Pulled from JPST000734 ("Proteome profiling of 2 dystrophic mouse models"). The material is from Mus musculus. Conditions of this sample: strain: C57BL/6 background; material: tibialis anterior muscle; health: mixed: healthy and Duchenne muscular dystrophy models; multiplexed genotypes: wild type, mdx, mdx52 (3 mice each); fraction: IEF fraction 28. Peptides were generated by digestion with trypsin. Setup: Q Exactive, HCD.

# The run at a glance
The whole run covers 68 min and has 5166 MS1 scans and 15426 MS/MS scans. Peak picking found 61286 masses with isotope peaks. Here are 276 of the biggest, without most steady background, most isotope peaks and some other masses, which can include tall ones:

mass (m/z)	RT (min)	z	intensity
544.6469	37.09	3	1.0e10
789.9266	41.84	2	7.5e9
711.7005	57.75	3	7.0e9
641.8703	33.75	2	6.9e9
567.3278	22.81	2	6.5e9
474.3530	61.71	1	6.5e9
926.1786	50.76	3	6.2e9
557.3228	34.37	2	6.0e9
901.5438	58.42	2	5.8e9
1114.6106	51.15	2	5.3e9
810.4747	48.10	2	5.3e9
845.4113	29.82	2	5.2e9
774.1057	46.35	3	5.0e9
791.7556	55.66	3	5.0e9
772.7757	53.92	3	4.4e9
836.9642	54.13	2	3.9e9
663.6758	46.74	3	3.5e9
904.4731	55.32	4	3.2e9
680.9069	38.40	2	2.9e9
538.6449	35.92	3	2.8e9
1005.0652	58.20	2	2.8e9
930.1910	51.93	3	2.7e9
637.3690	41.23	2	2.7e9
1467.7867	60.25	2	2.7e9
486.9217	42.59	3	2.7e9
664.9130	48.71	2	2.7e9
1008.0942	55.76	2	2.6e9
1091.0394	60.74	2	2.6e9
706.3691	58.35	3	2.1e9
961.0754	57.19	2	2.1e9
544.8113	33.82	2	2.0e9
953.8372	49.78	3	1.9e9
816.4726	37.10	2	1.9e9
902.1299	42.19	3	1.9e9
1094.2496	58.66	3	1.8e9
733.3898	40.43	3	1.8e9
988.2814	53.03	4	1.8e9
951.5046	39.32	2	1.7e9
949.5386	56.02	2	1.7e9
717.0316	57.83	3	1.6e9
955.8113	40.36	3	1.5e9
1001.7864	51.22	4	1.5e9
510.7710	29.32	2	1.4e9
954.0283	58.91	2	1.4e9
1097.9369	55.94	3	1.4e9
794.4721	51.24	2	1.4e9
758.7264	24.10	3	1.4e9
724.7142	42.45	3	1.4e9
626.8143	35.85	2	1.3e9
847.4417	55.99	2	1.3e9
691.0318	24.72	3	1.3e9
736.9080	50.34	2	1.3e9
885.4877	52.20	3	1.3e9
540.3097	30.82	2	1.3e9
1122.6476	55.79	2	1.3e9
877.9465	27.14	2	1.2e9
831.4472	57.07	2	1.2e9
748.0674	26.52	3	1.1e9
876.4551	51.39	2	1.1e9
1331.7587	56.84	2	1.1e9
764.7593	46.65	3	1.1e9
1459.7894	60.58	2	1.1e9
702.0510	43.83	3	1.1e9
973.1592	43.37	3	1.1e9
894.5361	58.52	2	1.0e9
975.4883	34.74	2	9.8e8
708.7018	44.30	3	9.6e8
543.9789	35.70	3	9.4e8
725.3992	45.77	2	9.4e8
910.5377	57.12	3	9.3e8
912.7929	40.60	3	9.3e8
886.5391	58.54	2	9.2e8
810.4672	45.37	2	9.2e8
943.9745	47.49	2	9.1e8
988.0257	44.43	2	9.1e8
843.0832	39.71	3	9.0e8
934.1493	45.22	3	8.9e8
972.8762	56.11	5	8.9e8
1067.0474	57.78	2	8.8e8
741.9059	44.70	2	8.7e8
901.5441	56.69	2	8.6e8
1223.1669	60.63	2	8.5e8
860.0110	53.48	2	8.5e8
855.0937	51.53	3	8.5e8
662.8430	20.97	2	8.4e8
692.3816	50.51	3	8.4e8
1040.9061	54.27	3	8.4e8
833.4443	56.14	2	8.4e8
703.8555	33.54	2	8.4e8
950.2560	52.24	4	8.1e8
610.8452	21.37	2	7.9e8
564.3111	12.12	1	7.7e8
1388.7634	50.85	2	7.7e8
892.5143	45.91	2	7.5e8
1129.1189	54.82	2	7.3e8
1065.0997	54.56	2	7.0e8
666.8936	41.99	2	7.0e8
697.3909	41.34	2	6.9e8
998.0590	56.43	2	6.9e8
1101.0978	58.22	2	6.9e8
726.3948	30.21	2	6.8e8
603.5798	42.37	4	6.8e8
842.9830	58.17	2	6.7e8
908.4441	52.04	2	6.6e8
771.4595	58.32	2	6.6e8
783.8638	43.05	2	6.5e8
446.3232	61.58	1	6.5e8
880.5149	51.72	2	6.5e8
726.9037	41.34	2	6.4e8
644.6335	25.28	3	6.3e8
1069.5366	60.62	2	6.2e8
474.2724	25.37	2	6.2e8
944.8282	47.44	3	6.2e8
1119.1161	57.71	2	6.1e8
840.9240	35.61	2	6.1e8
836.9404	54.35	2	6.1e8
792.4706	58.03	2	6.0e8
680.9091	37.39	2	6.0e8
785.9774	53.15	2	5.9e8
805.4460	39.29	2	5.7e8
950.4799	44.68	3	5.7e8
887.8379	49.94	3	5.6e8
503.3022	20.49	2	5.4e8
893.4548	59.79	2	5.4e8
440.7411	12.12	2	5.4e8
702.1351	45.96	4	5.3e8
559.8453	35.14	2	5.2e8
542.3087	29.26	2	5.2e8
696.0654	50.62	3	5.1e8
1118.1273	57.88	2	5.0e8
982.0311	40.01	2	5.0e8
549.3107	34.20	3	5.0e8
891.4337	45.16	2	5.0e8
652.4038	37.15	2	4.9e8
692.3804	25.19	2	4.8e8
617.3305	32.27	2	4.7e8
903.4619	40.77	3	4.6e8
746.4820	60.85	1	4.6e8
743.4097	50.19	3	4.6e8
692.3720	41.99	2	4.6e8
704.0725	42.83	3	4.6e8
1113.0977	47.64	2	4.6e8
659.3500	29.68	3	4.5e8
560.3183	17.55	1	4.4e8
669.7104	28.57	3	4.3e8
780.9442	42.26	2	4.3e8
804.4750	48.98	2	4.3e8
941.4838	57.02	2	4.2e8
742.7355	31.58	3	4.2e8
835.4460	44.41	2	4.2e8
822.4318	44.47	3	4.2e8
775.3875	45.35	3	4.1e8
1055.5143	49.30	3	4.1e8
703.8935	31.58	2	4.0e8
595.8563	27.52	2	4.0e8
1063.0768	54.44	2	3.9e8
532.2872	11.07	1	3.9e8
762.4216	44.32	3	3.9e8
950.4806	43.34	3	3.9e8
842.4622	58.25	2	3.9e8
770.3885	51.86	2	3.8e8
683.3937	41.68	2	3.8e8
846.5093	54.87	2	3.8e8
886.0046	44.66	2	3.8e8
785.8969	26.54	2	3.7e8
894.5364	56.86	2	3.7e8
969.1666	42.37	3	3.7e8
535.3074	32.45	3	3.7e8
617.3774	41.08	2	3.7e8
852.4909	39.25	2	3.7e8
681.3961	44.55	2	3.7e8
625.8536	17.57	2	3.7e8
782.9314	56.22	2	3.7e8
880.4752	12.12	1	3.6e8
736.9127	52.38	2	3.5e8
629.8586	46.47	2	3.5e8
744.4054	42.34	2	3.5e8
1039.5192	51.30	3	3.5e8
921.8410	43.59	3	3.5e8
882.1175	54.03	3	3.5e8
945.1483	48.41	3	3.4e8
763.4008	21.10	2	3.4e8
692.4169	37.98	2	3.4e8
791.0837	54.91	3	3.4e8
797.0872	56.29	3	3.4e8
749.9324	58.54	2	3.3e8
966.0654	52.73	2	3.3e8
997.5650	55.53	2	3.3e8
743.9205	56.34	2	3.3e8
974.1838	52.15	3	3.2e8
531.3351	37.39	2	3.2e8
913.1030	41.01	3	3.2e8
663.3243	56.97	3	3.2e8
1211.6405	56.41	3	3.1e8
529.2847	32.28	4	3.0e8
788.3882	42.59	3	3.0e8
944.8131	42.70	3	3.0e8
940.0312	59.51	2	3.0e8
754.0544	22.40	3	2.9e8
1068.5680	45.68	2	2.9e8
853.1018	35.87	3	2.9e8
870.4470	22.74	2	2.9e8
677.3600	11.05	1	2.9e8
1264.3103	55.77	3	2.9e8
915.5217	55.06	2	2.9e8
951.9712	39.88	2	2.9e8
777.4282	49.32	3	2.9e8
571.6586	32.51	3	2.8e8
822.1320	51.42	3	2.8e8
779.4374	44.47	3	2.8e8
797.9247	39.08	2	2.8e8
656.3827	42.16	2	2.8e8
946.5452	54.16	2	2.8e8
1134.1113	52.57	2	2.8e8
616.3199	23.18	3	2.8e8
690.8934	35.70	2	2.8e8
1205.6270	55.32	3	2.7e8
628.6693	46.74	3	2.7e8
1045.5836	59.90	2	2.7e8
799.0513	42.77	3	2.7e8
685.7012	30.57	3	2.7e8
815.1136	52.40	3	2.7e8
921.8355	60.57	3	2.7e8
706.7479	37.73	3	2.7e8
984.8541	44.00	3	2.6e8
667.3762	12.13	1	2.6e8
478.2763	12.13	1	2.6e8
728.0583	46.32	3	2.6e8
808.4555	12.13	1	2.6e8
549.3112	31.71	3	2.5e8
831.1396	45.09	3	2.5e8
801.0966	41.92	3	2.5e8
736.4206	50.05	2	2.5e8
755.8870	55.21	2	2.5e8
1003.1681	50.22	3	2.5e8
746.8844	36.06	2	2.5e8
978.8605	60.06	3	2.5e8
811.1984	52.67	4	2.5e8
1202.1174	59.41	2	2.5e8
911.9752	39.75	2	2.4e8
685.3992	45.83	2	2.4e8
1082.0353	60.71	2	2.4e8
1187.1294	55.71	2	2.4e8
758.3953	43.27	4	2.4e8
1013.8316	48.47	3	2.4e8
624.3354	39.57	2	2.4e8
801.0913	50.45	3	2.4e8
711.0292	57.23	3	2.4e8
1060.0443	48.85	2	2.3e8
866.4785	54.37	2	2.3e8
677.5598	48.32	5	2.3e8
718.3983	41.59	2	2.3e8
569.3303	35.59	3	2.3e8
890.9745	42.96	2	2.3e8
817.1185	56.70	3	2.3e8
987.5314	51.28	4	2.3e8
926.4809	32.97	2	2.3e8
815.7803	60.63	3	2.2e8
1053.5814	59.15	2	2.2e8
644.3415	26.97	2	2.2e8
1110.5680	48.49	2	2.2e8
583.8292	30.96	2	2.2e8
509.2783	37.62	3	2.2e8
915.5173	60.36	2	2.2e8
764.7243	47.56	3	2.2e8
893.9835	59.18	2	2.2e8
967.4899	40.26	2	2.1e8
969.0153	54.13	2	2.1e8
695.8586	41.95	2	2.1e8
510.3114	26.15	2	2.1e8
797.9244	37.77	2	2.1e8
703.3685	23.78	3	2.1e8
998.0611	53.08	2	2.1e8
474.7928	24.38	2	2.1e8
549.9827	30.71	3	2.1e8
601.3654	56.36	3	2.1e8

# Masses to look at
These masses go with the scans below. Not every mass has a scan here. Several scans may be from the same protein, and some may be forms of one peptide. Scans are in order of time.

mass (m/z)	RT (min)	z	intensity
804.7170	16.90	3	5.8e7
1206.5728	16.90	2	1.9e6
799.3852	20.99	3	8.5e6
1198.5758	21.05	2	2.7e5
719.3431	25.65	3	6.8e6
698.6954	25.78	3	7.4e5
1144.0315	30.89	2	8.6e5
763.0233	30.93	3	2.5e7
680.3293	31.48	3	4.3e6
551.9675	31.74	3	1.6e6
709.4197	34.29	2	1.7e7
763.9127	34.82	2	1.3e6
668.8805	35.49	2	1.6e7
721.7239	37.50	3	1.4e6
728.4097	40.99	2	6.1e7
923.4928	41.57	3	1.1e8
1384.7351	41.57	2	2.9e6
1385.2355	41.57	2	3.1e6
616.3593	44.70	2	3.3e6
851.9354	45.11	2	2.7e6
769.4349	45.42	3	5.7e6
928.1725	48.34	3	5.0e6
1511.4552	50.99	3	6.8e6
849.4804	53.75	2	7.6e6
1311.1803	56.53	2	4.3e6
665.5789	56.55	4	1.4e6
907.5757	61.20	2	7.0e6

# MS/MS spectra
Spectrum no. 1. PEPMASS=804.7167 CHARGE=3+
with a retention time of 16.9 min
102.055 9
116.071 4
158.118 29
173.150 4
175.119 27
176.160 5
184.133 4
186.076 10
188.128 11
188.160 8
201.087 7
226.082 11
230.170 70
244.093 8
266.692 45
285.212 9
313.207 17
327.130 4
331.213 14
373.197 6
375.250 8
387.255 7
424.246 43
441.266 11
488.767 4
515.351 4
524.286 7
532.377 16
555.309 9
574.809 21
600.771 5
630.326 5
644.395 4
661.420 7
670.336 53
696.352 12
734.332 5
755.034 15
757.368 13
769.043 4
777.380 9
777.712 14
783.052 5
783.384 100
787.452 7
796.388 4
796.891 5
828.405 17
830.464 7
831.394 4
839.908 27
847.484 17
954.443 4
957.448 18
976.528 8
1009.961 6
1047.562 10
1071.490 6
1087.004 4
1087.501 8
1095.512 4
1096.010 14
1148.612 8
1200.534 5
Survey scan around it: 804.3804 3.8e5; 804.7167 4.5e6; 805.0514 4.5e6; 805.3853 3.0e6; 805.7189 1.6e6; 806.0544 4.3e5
Interpretation: (tmt)-M(ox)QNDSAENETAEGEEK(tmt)R (0.99)
Source protein: Caldesmon 1 (Cald1, E9QA15)
Labelled peaks: [(175.119, "y1"), (532.377, "y2"), (266.692, "y2 2+"), (661.420, "y3"), (331.213, "y3 2+"), (847.484, "y5"), (424.246, "y5 2+"), (976.528, "y6"), (488.767, "y6 2+"), (1047.562, "y7"), (524.286, "y7 2+"), (1148.612, "y8"), (574.809, "y8 2+"), (696.352, "y10 2+"), (796.388, "y12 2+"), (839.908, "y13 2+"), (954.443, "y15 2+"), (734.332, "b4"), (515.351, "y2-NH3"), (644.395, "y3-NH3"), (830.464, "y5-NH3"), (630.326, "y9-H2O 2+"), (831.394, "y13-NH3 2+"), (1009.961, "y16-NH3 2+"), (441.266, "b2-CH4SO"), (555.309, "b3-CH4SO"), (670.336, "b4-CH4SO"), (757.368, "b5-CH4SO"), (828.405, "b6-CH4SO"), (957.448, "b7-CH4SO"), (1071.490, "b8-CH4SO"), (1200.534, "b9-CH4SO"), (783.384, "p-CH4SO 3+"), (102.055, "E immonium"), (230.170, "tag ion"), (796.891, "y12 2+ iso1")]

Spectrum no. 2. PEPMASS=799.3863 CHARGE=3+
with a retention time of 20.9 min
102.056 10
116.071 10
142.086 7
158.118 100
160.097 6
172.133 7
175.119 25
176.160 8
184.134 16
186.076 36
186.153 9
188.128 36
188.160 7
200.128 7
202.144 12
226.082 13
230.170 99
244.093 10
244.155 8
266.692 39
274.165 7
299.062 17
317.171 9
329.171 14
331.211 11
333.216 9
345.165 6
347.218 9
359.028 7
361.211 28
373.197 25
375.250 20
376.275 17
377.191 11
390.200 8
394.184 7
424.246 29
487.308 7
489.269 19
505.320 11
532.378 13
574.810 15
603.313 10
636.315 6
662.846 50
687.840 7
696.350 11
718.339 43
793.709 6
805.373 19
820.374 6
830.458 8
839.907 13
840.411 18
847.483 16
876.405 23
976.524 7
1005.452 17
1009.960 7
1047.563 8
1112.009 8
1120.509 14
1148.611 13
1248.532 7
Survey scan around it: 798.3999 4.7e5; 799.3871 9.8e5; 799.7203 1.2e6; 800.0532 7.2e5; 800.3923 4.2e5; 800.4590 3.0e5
Against scan 1, this peptide measures about 15.99 Da lighter. Recurring here: that scan's y5, y5 2+, y6, y7, y8, y8 2+, y10 2+ and y13 2+. Moved by the same mass: scan 1's b4 to 718.339.
Interpretation: (tmt)-MQNDSAENETAEGEEK(tmt)R (0.99)
Source protein: Caldesmon 1 (Cald1, E9QA15)
Labelled peaks: [(175.119, "y1"), (532.378, "y2"), (266.692, "y2 2+"), (331.211, "y3 2+"), (847.483, "y5"), (424.246, "y5 2+"), (976.524, "y6"), (1047.563, "y7"), (1148.611, "y8"), (574.810, "y8 2+"), (696.350, "y10 2+"), (839.907, "y13 2+"), (361.211, "b1"), (489.269, "b2"), (603.313, "b3"), (718.339, "b4"), (805.373, "b5"), (876.405, "b6"), (1005.452, "b7"), (1248.532, "b9"), (830.458, "y5-NH3"), (687.840, "y10-NH3 2+"), (1009.960, "y16-NH3 2+"), (333.216, "a1"), (793.709, "p-NH3 3+"), (102.056, "E immonium"), (230.170, "tag ion"), (840.411, "y13 2+ iso1")]

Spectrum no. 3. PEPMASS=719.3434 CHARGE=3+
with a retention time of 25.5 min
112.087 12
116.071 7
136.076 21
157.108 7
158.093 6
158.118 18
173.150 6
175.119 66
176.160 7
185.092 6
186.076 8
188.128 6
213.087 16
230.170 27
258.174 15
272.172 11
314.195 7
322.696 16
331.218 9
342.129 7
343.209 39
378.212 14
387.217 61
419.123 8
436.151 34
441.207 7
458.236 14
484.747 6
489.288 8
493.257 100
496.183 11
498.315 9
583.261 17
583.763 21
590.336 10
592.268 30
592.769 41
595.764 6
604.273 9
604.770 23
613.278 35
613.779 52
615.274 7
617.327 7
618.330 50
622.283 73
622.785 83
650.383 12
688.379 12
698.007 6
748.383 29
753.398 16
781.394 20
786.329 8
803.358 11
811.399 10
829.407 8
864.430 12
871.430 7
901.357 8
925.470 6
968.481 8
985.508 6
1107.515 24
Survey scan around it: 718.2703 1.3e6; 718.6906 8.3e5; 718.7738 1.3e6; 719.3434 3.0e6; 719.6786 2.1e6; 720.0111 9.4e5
Interpretation: (tmt)-TGTEYM(ox)QDPDEEALRR (0.99)
Source protein: LIM domain-binding protein 3 (Ldb3, Q9JKS4)
Labelled peaks: [(175.119, "y1"), (258.174, "y4 2+"), (322.696, "y5 2+"), (387.217, "y6 2+"), (985.508, "y8"), (493.257, "y8 2+"), (331.218, "b1"), (489.288, "b3"), (618.330, "b4"), (781.394, "b5"), (157.108, "y1-H2O"), (158.093, "y1-NH3"), (314.195, "y2-NH3"), (498.315, "y4-NH3"), (378.212, "y6-H2O 2+"), (871.430, "y7-NH3"), (968.481, "y8-NH3"), (484.747, "y8-NH3 2+"), (864.430, "b6-CH4SO"), (1107.515, "b8-CH4SO"), (590.336, "a4"), (753.398, "a5"), (698.007, "p-CH4SO 3+"), (342.129, "int(PDE)"), (112.087, "R-NH3 immonium"), (136.076, "Y immonium"), (230.170, "tag ion")]

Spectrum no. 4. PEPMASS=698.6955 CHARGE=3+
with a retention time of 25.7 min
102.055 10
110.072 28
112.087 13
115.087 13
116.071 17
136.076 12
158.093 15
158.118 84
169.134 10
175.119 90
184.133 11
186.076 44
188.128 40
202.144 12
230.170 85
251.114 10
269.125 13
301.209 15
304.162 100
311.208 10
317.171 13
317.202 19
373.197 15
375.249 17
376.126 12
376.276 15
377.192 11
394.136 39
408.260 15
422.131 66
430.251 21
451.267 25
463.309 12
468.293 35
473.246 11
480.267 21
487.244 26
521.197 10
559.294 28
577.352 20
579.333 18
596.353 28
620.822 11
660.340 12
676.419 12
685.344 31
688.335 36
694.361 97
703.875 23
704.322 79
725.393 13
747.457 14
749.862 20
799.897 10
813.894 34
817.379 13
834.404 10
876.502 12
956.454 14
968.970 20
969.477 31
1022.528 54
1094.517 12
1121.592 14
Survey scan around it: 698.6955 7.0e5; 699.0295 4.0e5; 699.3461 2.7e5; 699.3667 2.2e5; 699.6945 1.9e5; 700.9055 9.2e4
Interpretation: (tmt)-AEEEERVPAEEQPPVR (0.99)
Source protein: Activating transcription factor 7-interacting protein 1 (Atf7ip, Q7TT18)
Labelled peaks: [(175.119, "y1"), (468.293, "y4"), (596.353, "y5"), (725.393, "y6"), (1022.528, "y9"), (1121.592, "y10"), (703.875, "y12 2+"), (301.209, "b1"), (430.251, "b2"), (559.294, "b3"), (688.335, "b4"), (817.379, "b5"), (487.244, "b6 2+"), (620.822, "b9 2+"), (685.344, "b10 2+"), (749.862, "b11 2+"), (813.894, "b12 2+"), (158.093, "y1-NH3"), (451.267, "y4-NH3"), (579.333, "y5-NH3"), (956.454, "b6-NH3"), (660.340, "a4"), (102.055, "E immonium"), (112.087, "R-NH3 immonium"), (230.170, "tag ion")]

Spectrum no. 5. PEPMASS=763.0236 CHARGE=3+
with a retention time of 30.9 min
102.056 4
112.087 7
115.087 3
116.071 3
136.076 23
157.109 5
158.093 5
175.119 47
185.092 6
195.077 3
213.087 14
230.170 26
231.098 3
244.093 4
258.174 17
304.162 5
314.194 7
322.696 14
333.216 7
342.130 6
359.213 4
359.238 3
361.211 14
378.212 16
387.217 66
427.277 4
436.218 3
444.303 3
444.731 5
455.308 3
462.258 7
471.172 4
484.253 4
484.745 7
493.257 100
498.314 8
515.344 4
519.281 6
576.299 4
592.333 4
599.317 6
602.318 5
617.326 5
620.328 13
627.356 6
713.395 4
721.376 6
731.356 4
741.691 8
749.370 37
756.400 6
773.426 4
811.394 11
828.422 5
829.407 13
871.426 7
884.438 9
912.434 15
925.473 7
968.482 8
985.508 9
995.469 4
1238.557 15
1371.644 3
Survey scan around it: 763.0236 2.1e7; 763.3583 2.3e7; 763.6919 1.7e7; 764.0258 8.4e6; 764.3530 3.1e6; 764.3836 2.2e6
Against scan 3, the neutral mass is about 131.04 Da heavier. The peaks in common include that scan's y1, y4 2+, y5 2+, y6 2+, y8 and y8 2+. Moved by the same mass: that scan's b1 to 462.258 (b2 here), b3 to 620.328 (b4 here), b4 to 749.370 (b5 here), b5 to 912.434 (b6 here).
Interpretation: (tmt)-MTGTEYM(ox)QDPDEEALRR (0.99)
Source protein: LIM domain-binding protein 3 (Ldb3, Q9JKS4)
Labelled peaks: [(175.119, "y1"), (444.303, "y3"), (515.344, "y4"), (258.174, "y4 2+"), (322.696, "y5 2+"), (773.426, "y6"), (387.217, "y6 2+"), (444.731, "y7 2+"), (985.508, "y8"), (493.257, "y8 2+"), (361.211, "b1"), (462.258, "b2"), (519.281, "b3"), (620.328, "b4"), (749.370, "b5"), (912.434, "b6"), (157.109, "y1-H2O"), (158.093, "y1-NH3"), (314.194, "y2-NH3"), (427.277, "y3-NH3"), (498.314, "y4-NH3"), (627.356, "y5-NH3"), (756.400, "y6-NH3"), (378.212, "y6-H2O 2+"), (871.426, "y7-NH3"), (436.218, "y7-NH3 2+"), (968.482, "y8-NH3"), (484.253, "y8-H2O 2+"), (484.745, "y8-NH3 2+"), (602.318, "b4-H2O"), (731.356, "b5-H2O"), (995.469, "b7-CH4SO"), (1238.557, "b9-CH4SO"), (333.216, "a1"), (592.333, "a4"), (721.376, "a5"), (884.438, "a6"), (741.691, "p-CH4SO 3+"), (185.092, "int(DP-CO)"), (213.087, "int(DP)"), (231.098, "int(TE)"), (244.093, "int(QD)"), (342.130, "int(PDE)"), (471.172, "int(PDEE)"), (102.056, "E immonium"), (112.087, "R-NH3 immonium"), (136.076, "Y immonium"), (230.170, "tag ion")]

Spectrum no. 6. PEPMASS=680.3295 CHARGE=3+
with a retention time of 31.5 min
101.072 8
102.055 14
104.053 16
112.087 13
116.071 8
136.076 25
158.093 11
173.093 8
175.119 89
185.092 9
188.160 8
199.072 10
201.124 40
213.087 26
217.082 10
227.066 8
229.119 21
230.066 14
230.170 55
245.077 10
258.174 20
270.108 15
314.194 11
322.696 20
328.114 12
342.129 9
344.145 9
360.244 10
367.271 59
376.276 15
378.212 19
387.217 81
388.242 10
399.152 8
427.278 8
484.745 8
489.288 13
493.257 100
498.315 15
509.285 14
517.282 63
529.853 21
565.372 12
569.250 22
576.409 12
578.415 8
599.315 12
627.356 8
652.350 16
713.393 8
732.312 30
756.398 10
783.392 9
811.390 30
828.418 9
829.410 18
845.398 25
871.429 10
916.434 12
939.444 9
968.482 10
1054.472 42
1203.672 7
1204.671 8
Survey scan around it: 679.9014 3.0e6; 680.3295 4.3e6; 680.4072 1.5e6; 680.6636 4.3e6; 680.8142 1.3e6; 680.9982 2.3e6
Against scan 3, the neutral mass is about 117.04 Da lighter. The peaks in common include that scan's y1, y4 2+, y5 2+, y6 2+ and y8 2+.
Interpretation: (tmt)-GTEYMQDPDEEALRR (0.99)
Source protein: LIM domain-binding protein 3 (Ldb3, Q9JKS4)
Labelled peaks: [(175.119, "y1"), (258.174, "y4 2+"), (322.696, "y5 2+"), (387.217, "y6 2+"), (493.257, "y8 2+"), (388.242, "b2"), (517.282, "b3"), (811.390, "b5"), (939.444, "b6"), (1054.472, "b7"), (158.093, "y1-NH3"), (314.194, "y2-NH3"), (427.278, "y3-NH3"), (498.315, "y4-NH3"), (627.356, "y5-NH3"), (756.398, "y6-NH3"), (378.212, "y6-H2O 2+"), (871.429, "y7-NH3"), (968.482, "y8-NH3"), (484.745, "y8-NH3 2+"), (360.244, "a2"), (489.288, "a3"), (783.392, "a5"), (185.092, "int(DP-CO)"), (213.087, "int(DP)"), (217.082, "int(DE-CO)"), (227.066, "int(DE-H2O)"), (245.077, "int(DE)"), (328.114, "int(DPD)"), (342.129, "int(PDE)"), (101.072, "Q immonium"), (102.055, "E immonium"), (104.053, "M immonium"), (112.087, "R-NH3 immonium"), (136.076, "Y immonium"), (230.170, "tag ion")]

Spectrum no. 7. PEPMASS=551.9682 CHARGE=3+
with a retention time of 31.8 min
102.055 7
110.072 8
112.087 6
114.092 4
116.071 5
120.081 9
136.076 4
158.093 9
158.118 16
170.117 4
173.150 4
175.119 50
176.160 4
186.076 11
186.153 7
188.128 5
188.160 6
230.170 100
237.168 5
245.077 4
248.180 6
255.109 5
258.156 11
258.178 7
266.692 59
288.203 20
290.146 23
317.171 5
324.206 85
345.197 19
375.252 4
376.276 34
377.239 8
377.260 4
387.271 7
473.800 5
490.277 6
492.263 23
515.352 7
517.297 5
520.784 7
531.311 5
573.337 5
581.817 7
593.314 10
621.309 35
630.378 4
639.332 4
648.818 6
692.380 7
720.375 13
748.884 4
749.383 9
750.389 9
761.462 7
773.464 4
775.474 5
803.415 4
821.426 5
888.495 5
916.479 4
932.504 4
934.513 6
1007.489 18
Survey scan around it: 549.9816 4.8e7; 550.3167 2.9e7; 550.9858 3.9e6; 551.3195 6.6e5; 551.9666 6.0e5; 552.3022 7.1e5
Interpretation: (tmt)-FDEVTADDRK(tmt) (0.99)
Source protein: Fatty acid-binding protein, heart (Fabp3, P11404)
Labelled peaks: [(376.276, "y1"), (266.692, "y2 2+"), (324.206, "y3 2+"), (934.513, "y6"), (517.297, "y7 2+"), (345.197, "y7 3+"), (581.817, "y8 2+"), (639.332, "y9 2+"), (377.239, "b1"), (492.263, "b2"), (621.309, "b3"), (720.375, "b4"), (821.426, "b5"), (1007.489, "b7"), (515.352, "y2-NH3"), (258.178, "y2-NH3 2+"), (630.378, "y3-NH3"), (803.415, "b5-H2O"), (593.314, "a3"), (692.380, "a4"), (245.077, "int(DE)"), (102.055, "E immonium"), (112.087, "R-NH3 immonium"), (120.081, "F immonium"), (230.170, "tag ion")]

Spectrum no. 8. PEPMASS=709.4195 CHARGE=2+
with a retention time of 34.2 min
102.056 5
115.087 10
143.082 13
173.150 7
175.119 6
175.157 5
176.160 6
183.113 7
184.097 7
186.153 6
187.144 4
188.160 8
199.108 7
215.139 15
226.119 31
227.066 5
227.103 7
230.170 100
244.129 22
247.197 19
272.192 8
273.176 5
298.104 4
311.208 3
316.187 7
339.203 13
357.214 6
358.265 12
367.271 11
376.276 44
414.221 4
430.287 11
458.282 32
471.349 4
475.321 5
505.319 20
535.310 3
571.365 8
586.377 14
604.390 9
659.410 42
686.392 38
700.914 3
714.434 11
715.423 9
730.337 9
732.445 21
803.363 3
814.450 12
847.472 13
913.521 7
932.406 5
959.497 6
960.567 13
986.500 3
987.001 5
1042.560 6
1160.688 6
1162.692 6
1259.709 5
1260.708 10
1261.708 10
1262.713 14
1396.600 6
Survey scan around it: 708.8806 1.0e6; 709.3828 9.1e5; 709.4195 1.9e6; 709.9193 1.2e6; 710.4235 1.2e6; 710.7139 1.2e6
Interpretation: (tmt)-K(succ)LDQVEK(tmt) (0.90)
Source protein: ATP synthase peripheral stalk subunit OSCP, mitochondrial (Atp5po, Q9DB20)
Labelled peaks: [(376.276, "y1"), (505.319, "y2"), (604.390, "y3"), (732.445, "y4"), (847.472, "y5"), (458.282, "b1"), (571.365, "b2"), (686.392, "b3"), (814.450, "b4"), (913.521, "b5"), (1042.560, "b6"), (358.265, "y1-H2O"), (586.377, "y3-H2O"), (714.434, "y4-H2O"), (715.423, "y4-NH3"), (430.287, "a1"), (102.056, "E immonium"), (230.170, "tag ion")]

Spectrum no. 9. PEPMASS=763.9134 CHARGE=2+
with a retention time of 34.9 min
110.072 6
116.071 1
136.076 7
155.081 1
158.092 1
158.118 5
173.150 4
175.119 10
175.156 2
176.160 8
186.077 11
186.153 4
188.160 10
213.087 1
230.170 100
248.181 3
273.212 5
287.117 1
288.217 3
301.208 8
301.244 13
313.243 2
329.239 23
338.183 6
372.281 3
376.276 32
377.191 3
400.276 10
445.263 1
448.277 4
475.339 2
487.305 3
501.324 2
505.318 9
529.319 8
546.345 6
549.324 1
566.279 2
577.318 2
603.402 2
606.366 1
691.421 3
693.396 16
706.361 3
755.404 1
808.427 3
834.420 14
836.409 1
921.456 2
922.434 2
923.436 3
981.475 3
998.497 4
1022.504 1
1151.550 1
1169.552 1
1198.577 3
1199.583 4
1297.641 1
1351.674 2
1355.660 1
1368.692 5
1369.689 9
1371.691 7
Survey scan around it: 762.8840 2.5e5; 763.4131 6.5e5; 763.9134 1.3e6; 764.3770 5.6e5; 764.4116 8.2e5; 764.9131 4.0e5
Interpretation: (tmt)-VAEW(kyn)DSTEK(tmt) (0.90)
Source protein: Rho guanine nucleotide exchange factor 10-like protein (Arhgef10l, A2AWP8)
Labelled peaks: [(376.276, "y1"), (505.318, "y2"), (606.366, "y3"), (693.396, "y4"), (808.427, "y5"), (998.497, "y6"), (1198.577, "y8"), (329.239, "b1"), (400.276, "b2"), (529.319, "b3"), (834.420, "b5"), (921.456, "b6"), (1022.504, "b7"), (1151.550, "b8"), (487.305, "y2-H2O"), (981.475, "y6-NH3"), (301.244, "a1"), (372.281, "a2"), (501.324, "a3"), (755.404, "p-NH3 2+"), (230.170, "tag ion"), (1199.583, "y8 iso1")]

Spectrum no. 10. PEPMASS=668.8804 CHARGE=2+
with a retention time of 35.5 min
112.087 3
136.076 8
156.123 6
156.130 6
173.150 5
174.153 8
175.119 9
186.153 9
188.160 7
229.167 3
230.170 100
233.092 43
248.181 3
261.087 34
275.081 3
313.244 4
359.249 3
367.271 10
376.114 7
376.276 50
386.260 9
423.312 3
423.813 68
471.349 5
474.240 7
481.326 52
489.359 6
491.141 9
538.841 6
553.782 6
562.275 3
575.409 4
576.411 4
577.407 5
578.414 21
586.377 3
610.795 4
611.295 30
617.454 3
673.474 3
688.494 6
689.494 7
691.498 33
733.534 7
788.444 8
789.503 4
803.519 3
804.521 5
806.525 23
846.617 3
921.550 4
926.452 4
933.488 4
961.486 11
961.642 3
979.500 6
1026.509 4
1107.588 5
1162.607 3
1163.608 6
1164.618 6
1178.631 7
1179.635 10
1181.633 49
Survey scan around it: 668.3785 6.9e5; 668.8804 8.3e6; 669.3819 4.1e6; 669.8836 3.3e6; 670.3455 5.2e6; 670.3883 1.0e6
Interpretation: (ac)-MSDDIK(tmt)K(tmt) (0.98)
Source protein: Focadhesin (Focad, A2AKG8)
Labelled peaks: [(376.276, "y1"), (733.534, "y2"), (846.617, "y3"), (961.642, "y4"), (481.326, "y4 2+"), (538.841, "y5 2+"), (261.087, "b2"), (376.114, "b3"), (491.141, "b4"), (961.486, "b6"), (359.249, "y1-NH3"), (233.092, "a2"), (933.488, "a6"), (586.377, "int(DIK(tmt))"), (230.170, "tag ion")]

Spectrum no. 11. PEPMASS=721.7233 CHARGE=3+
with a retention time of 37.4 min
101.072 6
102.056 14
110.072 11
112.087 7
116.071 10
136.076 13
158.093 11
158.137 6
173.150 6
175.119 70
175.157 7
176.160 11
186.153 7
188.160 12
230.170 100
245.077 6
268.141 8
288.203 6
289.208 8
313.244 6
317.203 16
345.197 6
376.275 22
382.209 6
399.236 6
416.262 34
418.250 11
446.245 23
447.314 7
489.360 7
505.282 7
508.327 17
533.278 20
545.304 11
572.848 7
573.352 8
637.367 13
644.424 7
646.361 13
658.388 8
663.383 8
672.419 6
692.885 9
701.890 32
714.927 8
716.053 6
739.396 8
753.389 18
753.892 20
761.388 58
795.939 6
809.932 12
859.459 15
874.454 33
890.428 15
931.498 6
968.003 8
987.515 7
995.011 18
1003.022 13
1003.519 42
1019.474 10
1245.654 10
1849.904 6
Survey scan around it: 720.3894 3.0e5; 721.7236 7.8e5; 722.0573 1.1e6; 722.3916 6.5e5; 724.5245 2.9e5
Interpretation: (tmt)-SESLDEEEK(tmt)LELQR (0.99)
Source protein: cAMP-regulated phosphoprotein 21 (Arpp21, Q9DCB4)
Labelled peaks: [(175.119, "y1"), (416.262, "y3"), (545.304, "y4"), (658.388, "y5"), (508.327, "y6 2+"), (572.848, "y7 2+"), (637.367, "y8 2+"), (701.890, "y9 2+"), (859.459, "y12 2+"), (317.203, "b1"), (446.245, "b2"), (533.278, "b3"), (646.361, "b4"), (761.388, "b5"), (890.428, "b6"), (1019.474, "b7"), (753.389, "b9 2+"), (809.932, "b10 2+"), (874.454, "b11 2+"), (158.093, "y1-NH3"), (399.236, "y3-NH3"), (692.885, "y9-H2O 2+"), (289.208, "a1"), (418.250, "a2"), (505.282, "a3"), (716.053, "p-NH3 3+"), (245.077, "int(DE)"), (101.072, "Q immonium"), (102.056, "E immonium"), (112.087, "R-NH3 immonium"), (230.170, "tag ion"), (573.352, "y7 2+ iso1"), (753.892, "b9 2+ iso1")]

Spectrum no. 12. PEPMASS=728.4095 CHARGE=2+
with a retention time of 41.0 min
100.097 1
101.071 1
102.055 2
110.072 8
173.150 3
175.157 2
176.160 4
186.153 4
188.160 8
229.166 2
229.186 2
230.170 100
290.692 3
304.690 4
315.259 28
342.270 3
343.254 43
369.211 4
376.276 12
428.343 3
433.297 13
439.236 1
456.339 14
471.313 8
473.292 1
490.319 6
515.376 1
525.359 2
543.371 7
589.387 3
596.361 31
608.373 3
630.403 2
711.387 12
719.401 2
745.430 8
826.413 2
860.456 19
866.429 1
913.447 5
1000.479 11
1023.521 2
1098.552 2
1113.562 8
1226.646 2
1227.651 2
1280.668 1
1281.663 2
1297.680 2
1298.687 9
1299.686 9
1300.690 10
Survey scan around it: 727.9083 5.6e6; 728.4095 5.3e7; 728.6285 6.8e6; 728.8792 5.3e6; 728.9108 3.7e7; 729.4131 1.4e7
Interpretation: (tmt)-ILSSDDYGK(tmt) (0.99)
Source protein: Spectrin beta chain, non-erythrocytic 1 (Sptbn1, Q62261)
Labelled peaks: [(376.276, "y1"), (433.297, "y2"), (596.361, "y3"), (711.387, "y4"), (826.413, "y5"), (913.447, "y6"), (1000.479, "y7"), (1113.562, "y8"), (343.254, "b1"), (456.339, "b2"), (543.371, "b3"), (630.403, "b4"), (745.430, "b5"), (860.456, "b6"), (1023.521, "b7"), (525.359, "b3-H2O"), (315.259, "a1"), (428.343, "a2"), (515.376, "a3"), (719.401, "p-H2O 2+"), (230.170, "tag ion")]

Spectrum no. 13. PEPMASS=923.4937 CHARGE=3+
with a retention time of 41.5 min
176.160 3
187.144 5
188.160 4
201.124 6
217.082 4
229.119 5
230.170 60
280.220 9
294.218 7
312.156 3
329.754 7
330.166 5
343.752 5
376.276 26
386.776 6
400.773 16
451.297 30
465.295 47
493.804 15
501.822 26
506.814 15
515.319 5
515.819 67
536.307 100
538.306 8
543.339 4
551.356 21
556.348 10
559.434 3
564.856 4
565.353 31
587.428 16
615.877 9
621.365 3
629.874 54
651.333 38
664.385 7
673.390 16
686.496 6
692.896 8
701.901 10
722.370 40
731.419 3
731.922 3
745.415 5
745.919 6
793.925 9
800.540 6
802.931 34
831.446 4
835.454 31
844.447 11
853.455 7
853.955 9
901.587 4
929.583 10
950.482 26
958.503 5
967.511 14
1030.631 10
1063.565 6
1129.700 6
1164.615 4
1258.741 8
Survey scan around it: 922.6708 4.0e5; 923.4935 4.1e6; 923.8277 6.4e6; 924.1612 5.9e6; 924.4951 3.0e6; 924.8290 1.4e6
Interpretation: (tmt)-K(tmt)VNETVESGSDTLDLADC(cam)K(tmt) (0.99)
Source protein: Leucine-rich repeat-containing protein 20 (Lrrc20, Q8CI70)
Labelled peaks: [(376.276, "y1"), (536.307, "y2"), (651.333, "y3"), (722.370, "y4"), (835.454, "y5"), (950.482, "y6"), (1063.565, "y7"), (1164.615, "y8"), (587.428, "b1"), (294.218, "b1 2+"), (686.496, "b2"), (343.752, "b2 2+"), (800.540, "b3"), (400.773, "b3 2+"), (929.583, "b4"), (465.295, "b4 2+"), (1030.631, "b5"), (515.819, "b5 2+"), (1129.700, "b6"), (565.353, "b6 2+"), (1258.741, "b7"), (629.874, "b7 2+"), (673.390, "b8 2+"), (701.901, "b9 2+"), (745.415, "b10 2+"), (802.931, "b11 2+"), (853.455, "b12 2+"), (967.511, "b14 2+"), (506.814, "b5-H2O 2+"), (556.348, "b6-H2O 2+"), (621.365, "b7-NH3 2+"), (664.385, "b8-H2O 2+"), (692.896, "b9-H2O 2+"), (793.925, "b11-H2O 2+"), (844.447, "b12-H2O 2+"), (958.503, "b14-H2O 2+"), (559.434, "a1"), (901.587, "a4"), (201.124, "int(TV)"), (217.082, "int(ES)"), (229.119, "int(VE)"), (312.156, "int(ETV-H2O)"), (330.166, "int(ETV)"), (230.170, "tag ion"), (745.919, "b10 2+ iso1"), (853.955, "b12 2+ iso1")]

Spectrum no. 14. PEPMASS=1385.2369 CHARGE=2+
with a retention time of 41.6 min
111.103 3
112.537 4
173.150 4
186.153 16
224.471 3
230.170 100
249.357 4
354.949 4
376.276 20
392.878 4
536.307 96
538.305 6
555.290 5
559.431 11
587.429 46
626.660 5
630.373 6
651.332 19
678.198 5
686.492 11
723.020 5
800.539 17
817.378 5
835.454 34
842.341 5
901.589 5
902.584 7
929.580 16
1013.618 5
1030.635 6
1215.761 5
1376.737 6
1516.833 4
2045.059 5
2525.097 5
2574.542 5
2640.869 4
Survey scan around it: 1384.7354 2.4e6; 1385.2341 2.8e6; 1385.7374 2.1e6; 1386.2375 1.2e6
Interpretation: (tmt)-K(tmt)VNETVESGSDTLDLADC(cam)K(tmt) via the M+1 peak (0.99)
Source protein: Leucine-rich repeat-containing protein 20 (Lrrc20, Q8CI70)
Labelled peaks: [(376.276, "y1"), (536.307, "y2"), (651.332, "y3"), (835.454, "y5"), (587.429, "b1"), (686.492, "b2"), (800.539, "b3"), (929.580, "b4"), (1030.635, "b5"), (559.431, "a1"), (901.589, "a4"), (230.170, "tag ion")]

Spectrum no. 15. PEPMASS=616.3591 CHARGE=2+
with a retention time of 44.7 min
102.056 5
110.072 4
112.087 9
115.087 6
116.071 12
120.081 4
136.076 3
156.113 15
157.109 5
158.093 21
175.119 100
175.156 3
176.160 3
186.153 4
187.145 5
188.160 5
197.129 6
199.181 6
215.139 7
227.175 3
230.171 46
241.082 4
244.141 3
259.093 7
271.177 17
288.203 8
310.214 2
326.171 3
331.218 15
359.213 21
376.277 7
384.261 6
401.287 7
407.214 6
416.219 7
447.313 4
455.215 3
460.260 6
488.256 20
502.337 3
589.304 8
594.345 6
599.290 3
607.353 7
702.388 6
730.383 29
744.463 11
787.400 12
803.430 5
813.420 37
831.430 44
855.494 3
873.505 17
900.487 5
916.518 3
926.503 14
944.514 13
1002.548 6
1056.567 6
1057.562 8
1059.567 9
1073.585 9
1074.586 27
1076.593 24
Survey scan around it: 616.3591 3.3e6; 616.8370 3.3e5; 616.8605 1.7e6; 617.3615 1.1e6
Interpretation: (tmt)-EEELTLLR (0.90)
Source protein: Myosin XVIIIb (Myo18b, E9PV66)
Labelled peaks: [(175.119, "y1"), (288.203, "y2"), (401.287, "y3"), (502.337, "y4"), (744.463, "y6"), (873.505, "y7"), (359.213, "b1"), (488.256, "b2"), (730.383, "b4"), (831.430, "b5"), (944.514, "b6"), (157.109, "y1-H2O"), (158.093, "y1-NH3"), (271.177, "y2-NH3"), (384.261, "y3-NH3"), (855.494, "y7-H2O"), (599.290, "b3-H2O"), (813.420, "b5-H2O"), (926.503, "b6-H2O"), (331.218, "a1"), (460.260, "a2"), (589.304, "a3"), (702.388, "a4"), (803.430, "a5"), (916.518, "a6"), (607.353, "p-H2O 2+"), (187.145, "int(LT-CO)"), (197.129, "int(LT-H2O)"), (199.181, "int(LL-CO)"), (215.139, "int(LT)"), (227.175, "int(LL)"), (241.082, "int(EE-H2O)"), (259.093, "int(EE)"), (102.056, "E immonium"), (112.087, "R-NH3 immonium"), (230.171, "tag ion")]

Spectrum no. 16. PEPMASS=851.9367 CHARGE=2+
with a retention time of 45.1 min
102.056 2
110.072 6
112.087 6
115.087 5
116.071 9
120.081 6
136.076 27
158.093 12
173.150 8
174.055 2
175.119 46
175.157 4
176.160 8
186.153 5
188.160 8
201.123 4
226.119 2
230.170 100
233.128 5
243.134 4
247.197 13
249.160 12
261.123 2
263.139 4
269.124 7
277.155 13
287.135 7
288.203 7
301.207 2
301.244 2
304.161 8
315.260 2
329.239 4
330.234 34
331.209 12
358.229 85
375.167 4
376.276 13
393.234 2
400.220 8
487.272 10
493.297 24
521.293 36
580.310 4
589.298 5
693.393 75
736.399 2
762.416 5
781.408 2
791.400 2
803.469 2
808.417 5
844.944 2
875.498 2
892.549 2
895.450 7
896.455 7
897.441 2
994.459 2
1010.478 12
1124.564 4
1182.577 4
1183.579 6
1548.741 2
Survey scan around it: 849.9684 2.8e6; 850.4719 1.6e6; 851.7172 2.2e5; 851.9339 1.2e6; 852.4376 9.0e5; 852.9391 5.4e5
Interpretation: (tmt)-QYPYNN(deam)LYLER (0.99)
Source protein: NADH dehydrogenase [ubiquinone] 1 beta subcomplex subunit 8, mitochondrial (Ndufb8, Q9D6J5)
Labelled peaks: [(175.119, "y1"), (304.161, "y2"), (580.310, "y4"), (693.393, "y5"), (808.417, "y6"), (1182.577, "y9"), (358.229, "b1"), (521.293, "b2"), (781.408, "b4"), (895.450, "b5"), (1010.478, "b6"), (158.093, "y1-NH3"), (287.135, "y2-NH3"), (400.220, "y3-NH3"), (791.400, "y6-NH3"), (330.234, "a1"), (493.297, "a2"), (233.128, "int(YP-CO)"), (243.134, "int(LE)"), (249.160, "int(LY-CO)"), (261.123, "int(YP)"), (277.155, "int(LY)"), (375.167, "int(PYN)"), (102.056, "E immonium"), (112.087, "R-NH3 immonium"), (136.076, "Y immonium"), (230.170, "tag ion"), (896.455, "b5 iso1"), (1183.579, "y9 iso1")]

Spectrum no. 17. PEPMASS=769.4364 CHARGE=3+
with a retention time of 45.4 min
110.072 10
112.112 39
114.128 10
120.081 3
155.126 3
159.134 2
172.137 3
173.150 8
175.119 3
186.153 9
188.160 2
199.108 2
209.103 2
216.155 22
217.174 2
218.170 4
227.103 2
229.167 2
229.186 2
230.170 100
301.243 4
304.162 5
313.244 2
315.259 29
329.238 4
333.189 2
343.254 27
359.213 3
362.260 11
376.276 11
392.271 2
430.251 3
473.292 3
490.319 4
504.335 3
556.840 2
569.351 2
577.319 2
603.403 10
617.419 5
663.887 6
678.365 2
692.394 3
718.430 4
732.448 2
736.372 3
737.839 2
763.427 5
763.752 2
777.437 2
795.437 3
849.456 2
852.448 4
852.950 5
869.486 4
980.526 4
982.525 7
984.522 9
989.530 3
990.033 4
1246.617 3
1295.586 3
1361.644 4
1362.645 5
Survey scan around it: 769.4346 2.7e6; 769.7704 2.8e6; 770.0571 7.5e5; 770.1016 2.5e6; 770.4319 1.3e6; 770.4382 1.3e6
Interpretation: (tmt)-IPEGEK(tmt)VDFDDVQK(tmt) (0.75)
Labelled peaks: [(376.276, "y1"), (504.335, "y2"), (603.403, "y3"), (718.430, "y4"), (980.526, "y6"), (982.525, "y13 2+"), (343.254, "b1"), (569.351, "b3"), (556.840, "b6 2+"), (663.887, "b8 2+"), (852.448, "b11 2+"), (315.259, "a1"), (763.427, "p-H2O 3+"), (763.752, "p-NH3 3+"), (120.081, "F immonium"), (230.170, "tag ion"), (852.950, "b11 2+ iso1")]

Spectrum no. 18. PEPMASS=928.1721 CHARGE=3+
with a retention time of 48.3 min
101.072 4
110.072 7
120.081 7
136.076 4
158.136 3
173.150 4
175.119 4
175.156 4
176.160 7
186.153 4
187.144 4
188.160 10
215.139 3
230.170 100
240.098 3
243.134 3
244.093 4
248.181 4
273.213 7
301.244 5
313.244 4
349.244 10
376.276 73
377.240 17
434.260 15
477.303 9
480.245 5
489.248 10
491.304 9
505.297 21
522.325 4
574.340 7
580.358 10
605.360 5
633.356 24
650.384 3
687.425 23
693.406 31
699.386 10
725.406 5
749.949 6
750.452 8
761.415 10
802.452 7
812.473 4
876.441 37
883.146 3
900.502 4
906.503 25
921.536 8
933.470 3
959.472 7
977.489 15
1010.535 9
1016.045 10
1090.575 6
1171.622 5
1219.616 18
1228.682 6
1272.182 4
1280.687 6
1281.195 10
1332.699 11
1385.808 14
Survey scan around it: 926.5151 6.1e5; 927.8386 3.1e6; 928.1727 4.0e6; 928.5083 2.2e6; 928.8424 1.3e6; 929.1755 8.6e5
Interpretation: (tmt)-FGAQQDTIEIPEK(tmt)DLM(ox)DK(tmt) via the M+1 peak (0.98)
Source protein: DNA replication licensing factor MCM2 (Mcm2, P97310)
Labelled peaks: [(376.276, "y1"), (491.304, "y2"), (725.406, "y8 2+"), (377.240, "b1"), (434.260, "b2"), (505.297, "b3"), (633.356, "b4"), (761.415, "b5"), (876.441, "b6"), (977.489, "b7"), (1090.575, "b8"), (1219.616, "b9"), (1332.699, "b10"), (1016.045, "b14 2+"), (574.340, "y3-CH4SO"), (687.425, "y4-CH4SO"), (802.452, "y5-CH4SO"), (1385.808, "y8-CH4SO"), (693.406, "y8-CH4SO 2+"), (959.472, "b7-H2O"), (349.244, "a1"), (477.303, "a3"), (605.360, "a4"), (906.503, "p-CH4SO 3+"), (187.144, "int(TI-CO)"), (215.139, "int(TI)"), (243.134, "int(IE)"), (244.093, "int(QD)"), (699.386, "int(PEK(tmt)D)"), (812.473, "int(PEK(tmt)DL)"), (101.072, "Q immonium"), (120.081, "F immonium"), (230.170, "tag ion")]

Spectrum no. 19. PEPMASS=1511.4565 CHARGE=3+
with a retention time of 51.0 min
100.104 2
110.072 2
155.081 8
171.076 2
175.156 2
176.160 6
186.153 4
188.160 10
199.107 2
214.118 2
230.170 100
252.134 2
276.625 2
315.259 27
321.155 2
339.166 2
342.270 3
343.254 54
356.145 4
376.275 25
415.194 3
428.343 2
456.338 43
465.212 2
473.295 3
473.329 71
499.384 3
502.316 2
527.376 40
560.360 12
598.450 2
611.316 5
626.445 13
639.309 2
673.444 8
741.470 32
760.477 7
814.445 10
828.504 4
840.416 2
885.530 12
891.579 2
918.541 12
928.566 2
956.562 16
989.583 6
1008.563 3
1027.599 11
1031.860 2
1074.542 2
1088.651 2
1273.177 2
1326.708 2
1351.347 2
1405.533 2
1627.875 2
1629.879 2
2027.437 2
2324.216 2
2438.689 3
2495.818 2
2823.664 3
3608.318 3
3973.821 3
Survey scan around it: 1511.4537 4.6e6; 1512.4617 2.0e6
Interpretation: (tmt)-LLAVDSGAAPSDDK(tmt)GSSAVTNELC(cam)SPPGSSNVAGTSLSPK(tmt) via the M+1 peak (0.85)
Source protein: Nascent polypeptide-associated complex subunit alpha, muscle-specific form (Naca, P70670)
Labelled peaks: [(376.275, "y1"), (473.329, "y2"), (560.360, "y3"), (673.444, "y4"), (760.477, "y5"), (918.541, "y7"), (989.583, "y8"), (1088.651, "y9"), (1627.875, "y15"), (814.445, "y15 2+"), (343.254, "b1"), (456.338, "b2"), (527.376, "b3"), (626.445, "b4"), (741.470, "b5"), (828.504, "b6"), (885.530, "b7"), (956.562, "b8"), (1027.599, "b9"), (1326.708, "b12"), (315.259, "a1"), (428.343, "a2"), (499.384, "a3"), (598.450, "a4"), (928.566, "a8"), (155.081, "int(PG)"), (214.118, "int(NV)"), (252.134, "int(PPG)"), (339.166, "int(SPPG)"), (473.295, "int(DK(tmt))"), (502.316, "int(K(tmt)GS)"), (230.170, "tag ion")]

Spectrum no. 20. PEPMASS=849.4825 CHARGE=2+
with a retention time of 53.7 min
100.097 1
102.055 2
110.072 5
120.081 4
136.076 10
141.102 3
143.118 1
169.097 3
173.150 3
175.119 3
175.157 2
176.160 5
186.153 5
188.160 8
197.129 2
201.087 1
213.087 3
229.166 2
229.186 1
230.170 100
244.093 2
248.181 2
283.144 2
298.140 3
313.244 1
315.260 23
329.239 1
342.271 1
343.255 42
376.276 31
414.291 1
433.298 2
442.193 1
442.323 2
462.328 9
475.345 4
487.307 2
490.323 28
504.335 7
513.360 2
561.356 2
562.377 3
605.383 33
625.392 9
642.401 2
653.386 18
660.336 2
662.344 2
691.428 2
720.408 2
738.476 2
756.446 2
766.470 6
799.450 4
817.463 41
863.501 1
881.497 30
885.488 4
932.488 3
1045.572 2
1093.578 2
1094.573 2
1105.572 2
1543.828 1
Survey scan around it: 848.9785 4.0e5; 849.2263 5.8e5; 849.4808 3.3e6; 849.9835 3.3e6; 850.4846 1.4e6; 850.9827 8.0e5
Interpretation: (tmt)-LFYLDPDTQK(tmt) (0.99)
Source protein: Dedicator of cytokinesis 9 (Dock9, F8VPN7)
Labelled peaks: [(376.276, "y1"), (504.335, "y2"), (605.383, "y3"), (720.408, "y4"), (817.463, "y5"), (932.488, "y6"), (1045.572, "y7"), (343.255, "b1"), (490.323, "b2"), (653.386, "b3"), (766.470, "b4"), (881.497, "b5"), (1093.578, "b7"), (487.307, "y2-NH3"), (799.450, "y5-H2O"), (315.260, "a1"), (462.328, "a2"), (625.392, "a3"), (738.476, "a4"), (213.087, "int(DP)"), (442.193, "int(PDTQ)"), (120.081, "F immonium"), (136.076, "Y immonium"), (230.170, "tag ion"), (1094.573, "b7 iso1")]

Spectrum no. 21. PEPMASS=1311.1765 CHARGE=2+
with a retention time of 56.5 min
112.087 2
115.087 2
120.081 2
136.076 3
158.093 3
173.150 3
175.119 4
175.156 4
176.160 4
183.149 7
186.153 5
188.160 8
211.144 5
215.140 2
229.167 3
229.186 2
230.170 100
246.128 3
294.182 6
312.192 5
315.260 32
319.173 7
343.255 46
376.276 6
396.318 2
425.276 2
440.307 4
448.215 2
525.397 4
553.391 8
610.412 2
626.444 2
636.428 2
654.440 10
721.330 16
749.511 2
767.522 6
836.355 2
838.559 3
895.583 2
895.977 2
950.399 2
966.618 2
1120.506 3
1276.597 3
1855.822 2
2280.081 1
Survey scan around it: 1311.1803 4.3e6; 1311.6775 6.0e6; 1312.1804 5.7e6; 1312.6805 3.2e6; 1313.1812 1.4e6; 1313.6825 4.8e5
Interpretation: (tmt)-LPLTLAGASYEGVAVNDC(cam)IESGR (0.99)
Source protein: Protoporphyrinogen oxidase (Ppox, P51175)
Labelled peaks: [(175.119, "y1"), (319.173, "y3"), (448.215, "y4"), (721.330, "y6"), (836.355, "y7"), (950.399, "y8"), (1120.506, "y10"), (1276.597, "y12"), (343.255, "b1"), (440.307, "b2"), (553.391, "b3"), (654.440, "b4"), (767.522, "b5"), (838.559, "b6"), (895.583, "b7"), (966.618, "b8"), (158.093, "y1-NH3"), (636.428, "b4-H2O"), (749.511, "b5-H2O"), (315.260, "a1"), (525.397, "a3"), (626.444, "a4"), (183.149, "int(PL-CO)"), (211.144, "int(PL)"), (215.140, "int(LT)"), (294.182, "int(PLT-H2O)"), (312.192, "int(PLT)"), (425.276, "int(PLTL)"), (112.087, "R-NH3 immonium"), (136.076, "Y immonium"), (230.170, "tag ion")]

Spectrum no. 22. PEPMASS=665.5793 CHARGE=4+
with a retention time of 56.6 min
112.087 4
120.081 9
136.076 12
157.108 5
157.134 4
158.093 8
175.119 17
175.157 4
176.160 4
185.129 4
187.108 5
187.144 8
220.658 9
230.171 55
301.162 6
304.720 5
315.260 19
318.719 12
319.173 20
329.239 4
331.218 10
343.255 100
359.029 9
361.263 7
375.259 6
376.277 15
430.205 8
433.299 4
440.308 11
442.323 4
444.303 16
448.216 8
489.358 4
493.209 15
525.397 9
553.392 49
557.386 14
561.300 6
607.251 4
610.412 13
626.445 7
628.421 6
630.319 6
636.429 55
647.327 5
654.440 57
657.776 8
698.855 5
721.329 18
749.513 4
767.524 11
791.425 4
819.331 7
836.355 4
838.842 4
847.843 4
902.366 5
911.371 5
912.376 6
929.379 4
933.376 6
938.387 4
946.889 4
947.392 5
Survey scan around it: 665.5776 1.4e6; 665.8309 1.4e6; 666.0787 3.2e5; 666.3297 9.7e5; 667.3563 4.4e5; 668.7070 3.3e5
Compared with scan 21, this peptide measures about 37.95 Da heavier. Shared peaks include scan 21's b2, b3, b4, b5, y1, y3, y4 and y6.
Interpretation: (tmt)-LPLTLAGASYEGVAVNDC(cam)IESGR + a calcium ion in place of two protons (+37.947 Da) (site open) (0.90)
Source protein: Protoporphyrinogen oxidase (Ppox, P51175)
Labelled peaks: [(175.119, "y1"), (319.173, "y3"), (448.216, "y4"), (561.300, "y5"), (721.329, "y6"), (657.776, "y12 2+"), (911.371, "y17 2+"), (946.889, "y18 2+"), (343.255, "b1"), (440.308, "b2"), (553.392, "b3"), (654.440, "b4"), (767.524, "b5"), (157.108, "y1-H2O"), (158.093, "y1-NH3"), (301.162, "y3-H2O"), (430.205, "y4-H2O"), (902.366, "y17-H2O 2+"), (938.387, "y18-NH3 2+"), (636.429, "b4-H2O"), (749.513, "b5-H2O"), (315.260, "a1"), (525.397, "a3"), (626.445, "a4"), (157.134, "int(LA-CO)"), (185.129, "int(LA)"), (112.087, "R-NH3 immonium"), (136.076, "Y immonium"), (230.171, "tag ion"), (947.392, "y18 2+ iso1")]

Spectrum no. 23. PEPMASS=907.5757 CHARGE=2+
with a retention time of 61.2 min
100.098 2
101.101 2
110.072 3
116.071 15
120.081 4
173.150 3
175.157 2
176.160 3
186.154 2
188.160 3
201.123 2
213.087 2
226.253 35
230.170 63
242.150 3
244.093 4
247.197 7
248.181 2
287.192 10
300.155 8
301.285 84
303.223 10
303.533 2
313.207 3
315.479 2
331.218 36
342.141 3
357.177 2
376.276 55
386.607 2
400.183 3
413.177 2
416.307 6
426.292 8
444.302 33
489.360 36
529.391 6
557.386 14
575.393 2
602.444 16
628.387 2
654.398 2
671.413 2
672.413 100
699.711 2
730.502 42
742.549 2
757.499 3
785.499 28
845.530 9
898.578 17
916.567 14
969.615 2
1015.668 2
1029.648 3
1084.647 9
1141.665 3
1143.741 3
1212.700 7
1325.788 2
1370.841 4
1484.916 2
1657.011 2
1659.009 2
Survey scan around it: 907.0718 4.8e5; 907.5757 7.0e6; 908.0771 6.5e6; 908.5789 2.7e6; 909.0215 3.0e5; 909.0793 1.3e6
Interpretation: (tmt)-TLLDILADGAILK(tmt) (0.99)
Source protein: Exonuclease 3'-5' domain-containing protein 2 (Exd2, Q8VEG4)
Labelled peaks: [(376.276, "y1"), (489.360, "y2"), (602.444, "y3"), (730.502, "y5"), (845.530, "y6"), (916.567, "y7"), (1029.648, "y8"), (1370.841, "y11"), (331.218, "b1"), (444.302, "b2"), (557.386, "b3"), (672.413, "b4"), (785.499, "b5"), (898.578, "b6"), (969.615, "b7"), (1084.647, "b8"), (1141.665, "b9"), (1212.700, "b10"), (1325.788, "b11"), (426.292, "b2-H2O"), (654.398, "b4-H2O"), (303.223, "a1"), (416.307, "a2"), (529.391, "a3"), (757.499, "a5"), (242.150, "int(GAI)"), (244.093, "int(ADG)"), (300.155, "int(LAD)"), (357.177, "int(LADG)"), (230.170, "tag ion")]

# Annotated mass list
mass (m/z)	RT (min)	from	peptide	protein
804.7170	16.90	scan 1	(tmt)-M(ox)QNDSAENETAEGEEK(tmt)R	Cald1
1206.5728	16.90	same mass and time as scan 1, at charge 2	(tmt)-M(ox)QNDSAENETAEGEEK(tmt)R	Cald1
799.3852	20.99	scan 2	(tmt)-MQNDSAENETAEGEEK(tmt)R	Cald1
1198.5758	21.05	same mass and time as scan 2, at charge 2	(tmt)-MQNDSAENETAEGEEK(tmt)R	Cald1
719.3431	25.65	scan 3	(tmt)-TGTEYM(ox)QDPDEEALRR	Ldb3
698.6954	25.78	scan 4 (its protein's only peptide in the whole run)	(tmt)-AEEEERVPAEEQPPVR	Atf7ip (rests on one peptide)
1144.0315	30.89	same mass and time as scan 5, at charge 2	(tmt)-MTGTEYM(ox)QDPDEEALRR	Ldb3
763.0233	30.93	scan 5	(tmt)-MTGTEYM(ox)QDPDEEALRR	Ldb3
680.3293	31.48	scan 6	(tmt)-GTEYMQDPDEEALRR	Ldb3
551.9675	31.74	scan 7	(tmt)-FDEVTADDRK(tmt)	Fabp3
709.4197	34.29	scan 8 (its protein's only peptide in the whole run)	(tmt)-K(succ)LDQVEK(tmt)	Atp5po (rests on one peptide)
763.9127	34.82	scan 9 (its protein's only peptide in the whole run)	(tmt)-VAEW(kyn)DSTEK(tmt)	Arhgef10l (rests on one peptide)
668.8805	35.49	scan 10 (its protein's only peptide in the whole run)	(ac)-MSDDIK(tmt)K(tmt)	Focad (rests on one peptide)
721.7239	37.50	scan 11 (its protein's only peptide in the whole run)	(tmt)-SESLDEEEK(tmt)LELQR	Arpp21 (rests on one peptide)
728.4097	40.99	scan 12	(tmt)-ILSSDDYGK(tmt)	Sptbn1
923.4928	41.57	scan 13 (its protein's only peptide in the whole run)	(tmt)-K(tmt)VNETVESGSDTLDLADC(cam)K(tmt)	Lrrc20 (rests on one peptide)
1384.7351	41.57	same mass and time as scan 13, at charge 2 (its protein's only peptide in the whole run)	(tmt)-K(tmt)VNETVESGSDTLDLADC(cam)K(tmt)	Lrrc20 (rests on one peptide)
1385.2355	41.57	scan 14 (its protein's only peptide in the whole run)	(tmt)-K(tmt)VNETVESGSDTLDLADC(cam)K(tmt) via the M+1 peak	Lrrc20 (rests on one peptide)
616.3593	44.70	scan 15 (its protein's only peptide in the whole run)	(tmt)-EEELTLLR	Myo18b (rests on one peptide)
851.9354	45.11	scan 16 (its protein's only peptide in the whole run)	(tmt)-QYPYNN(deam)LYLER	Ndufb8 (rests on one peptide)
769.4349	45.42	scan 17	(tmt)-IPEGEK(tmt)VDFDDVQK(tmt) (uncertain)	-
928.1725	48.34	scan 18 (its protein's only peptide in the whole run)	(tmt)-FGAQQDTIEIPEK(tmt)DLM(ox)DK(tmt) via the M+1 peak	Mcm2 (rests on one peptide)
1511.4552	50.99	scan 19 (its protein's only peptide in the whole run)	(tmt)-LLAVDSGAAPSDDK(tmt)GSSAVTNELC(cam)SPPGSSNVAGTSLSPK(tmt) via the M+1 peak	Naca (rests on one peptide)
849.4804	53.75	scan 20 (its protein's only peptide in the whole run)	(tmt)-LFYLDPDTQK(tmt)	Dock9 (rests on one peptide)
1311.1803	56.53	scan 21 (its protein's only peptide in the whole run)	(tmt)-LPLTLAGASYEGVAVNDC(cam)IESGR	Ppox (rests on one peptide)
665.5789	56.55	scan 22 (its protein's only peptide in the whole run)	(tmt)-LPLTLAGASYEGVAVNDC(cam)IESGR and a calcium ion in place of two protons (+37.947 Da), position not fixed by the fragments	Ppox (rests on one peptide)
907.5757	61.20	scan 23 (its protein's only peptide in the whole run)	(tmt)-TLLDILADGAILK(tmt)	Exd2 (rests on one peptide)

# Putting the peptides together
- Scans 3, 5 and 6: 3 peptides of LIM domain-binding protein 3 (Ldb3, Q9JKS4). These scans cover residues 278-294 of its 723 residues.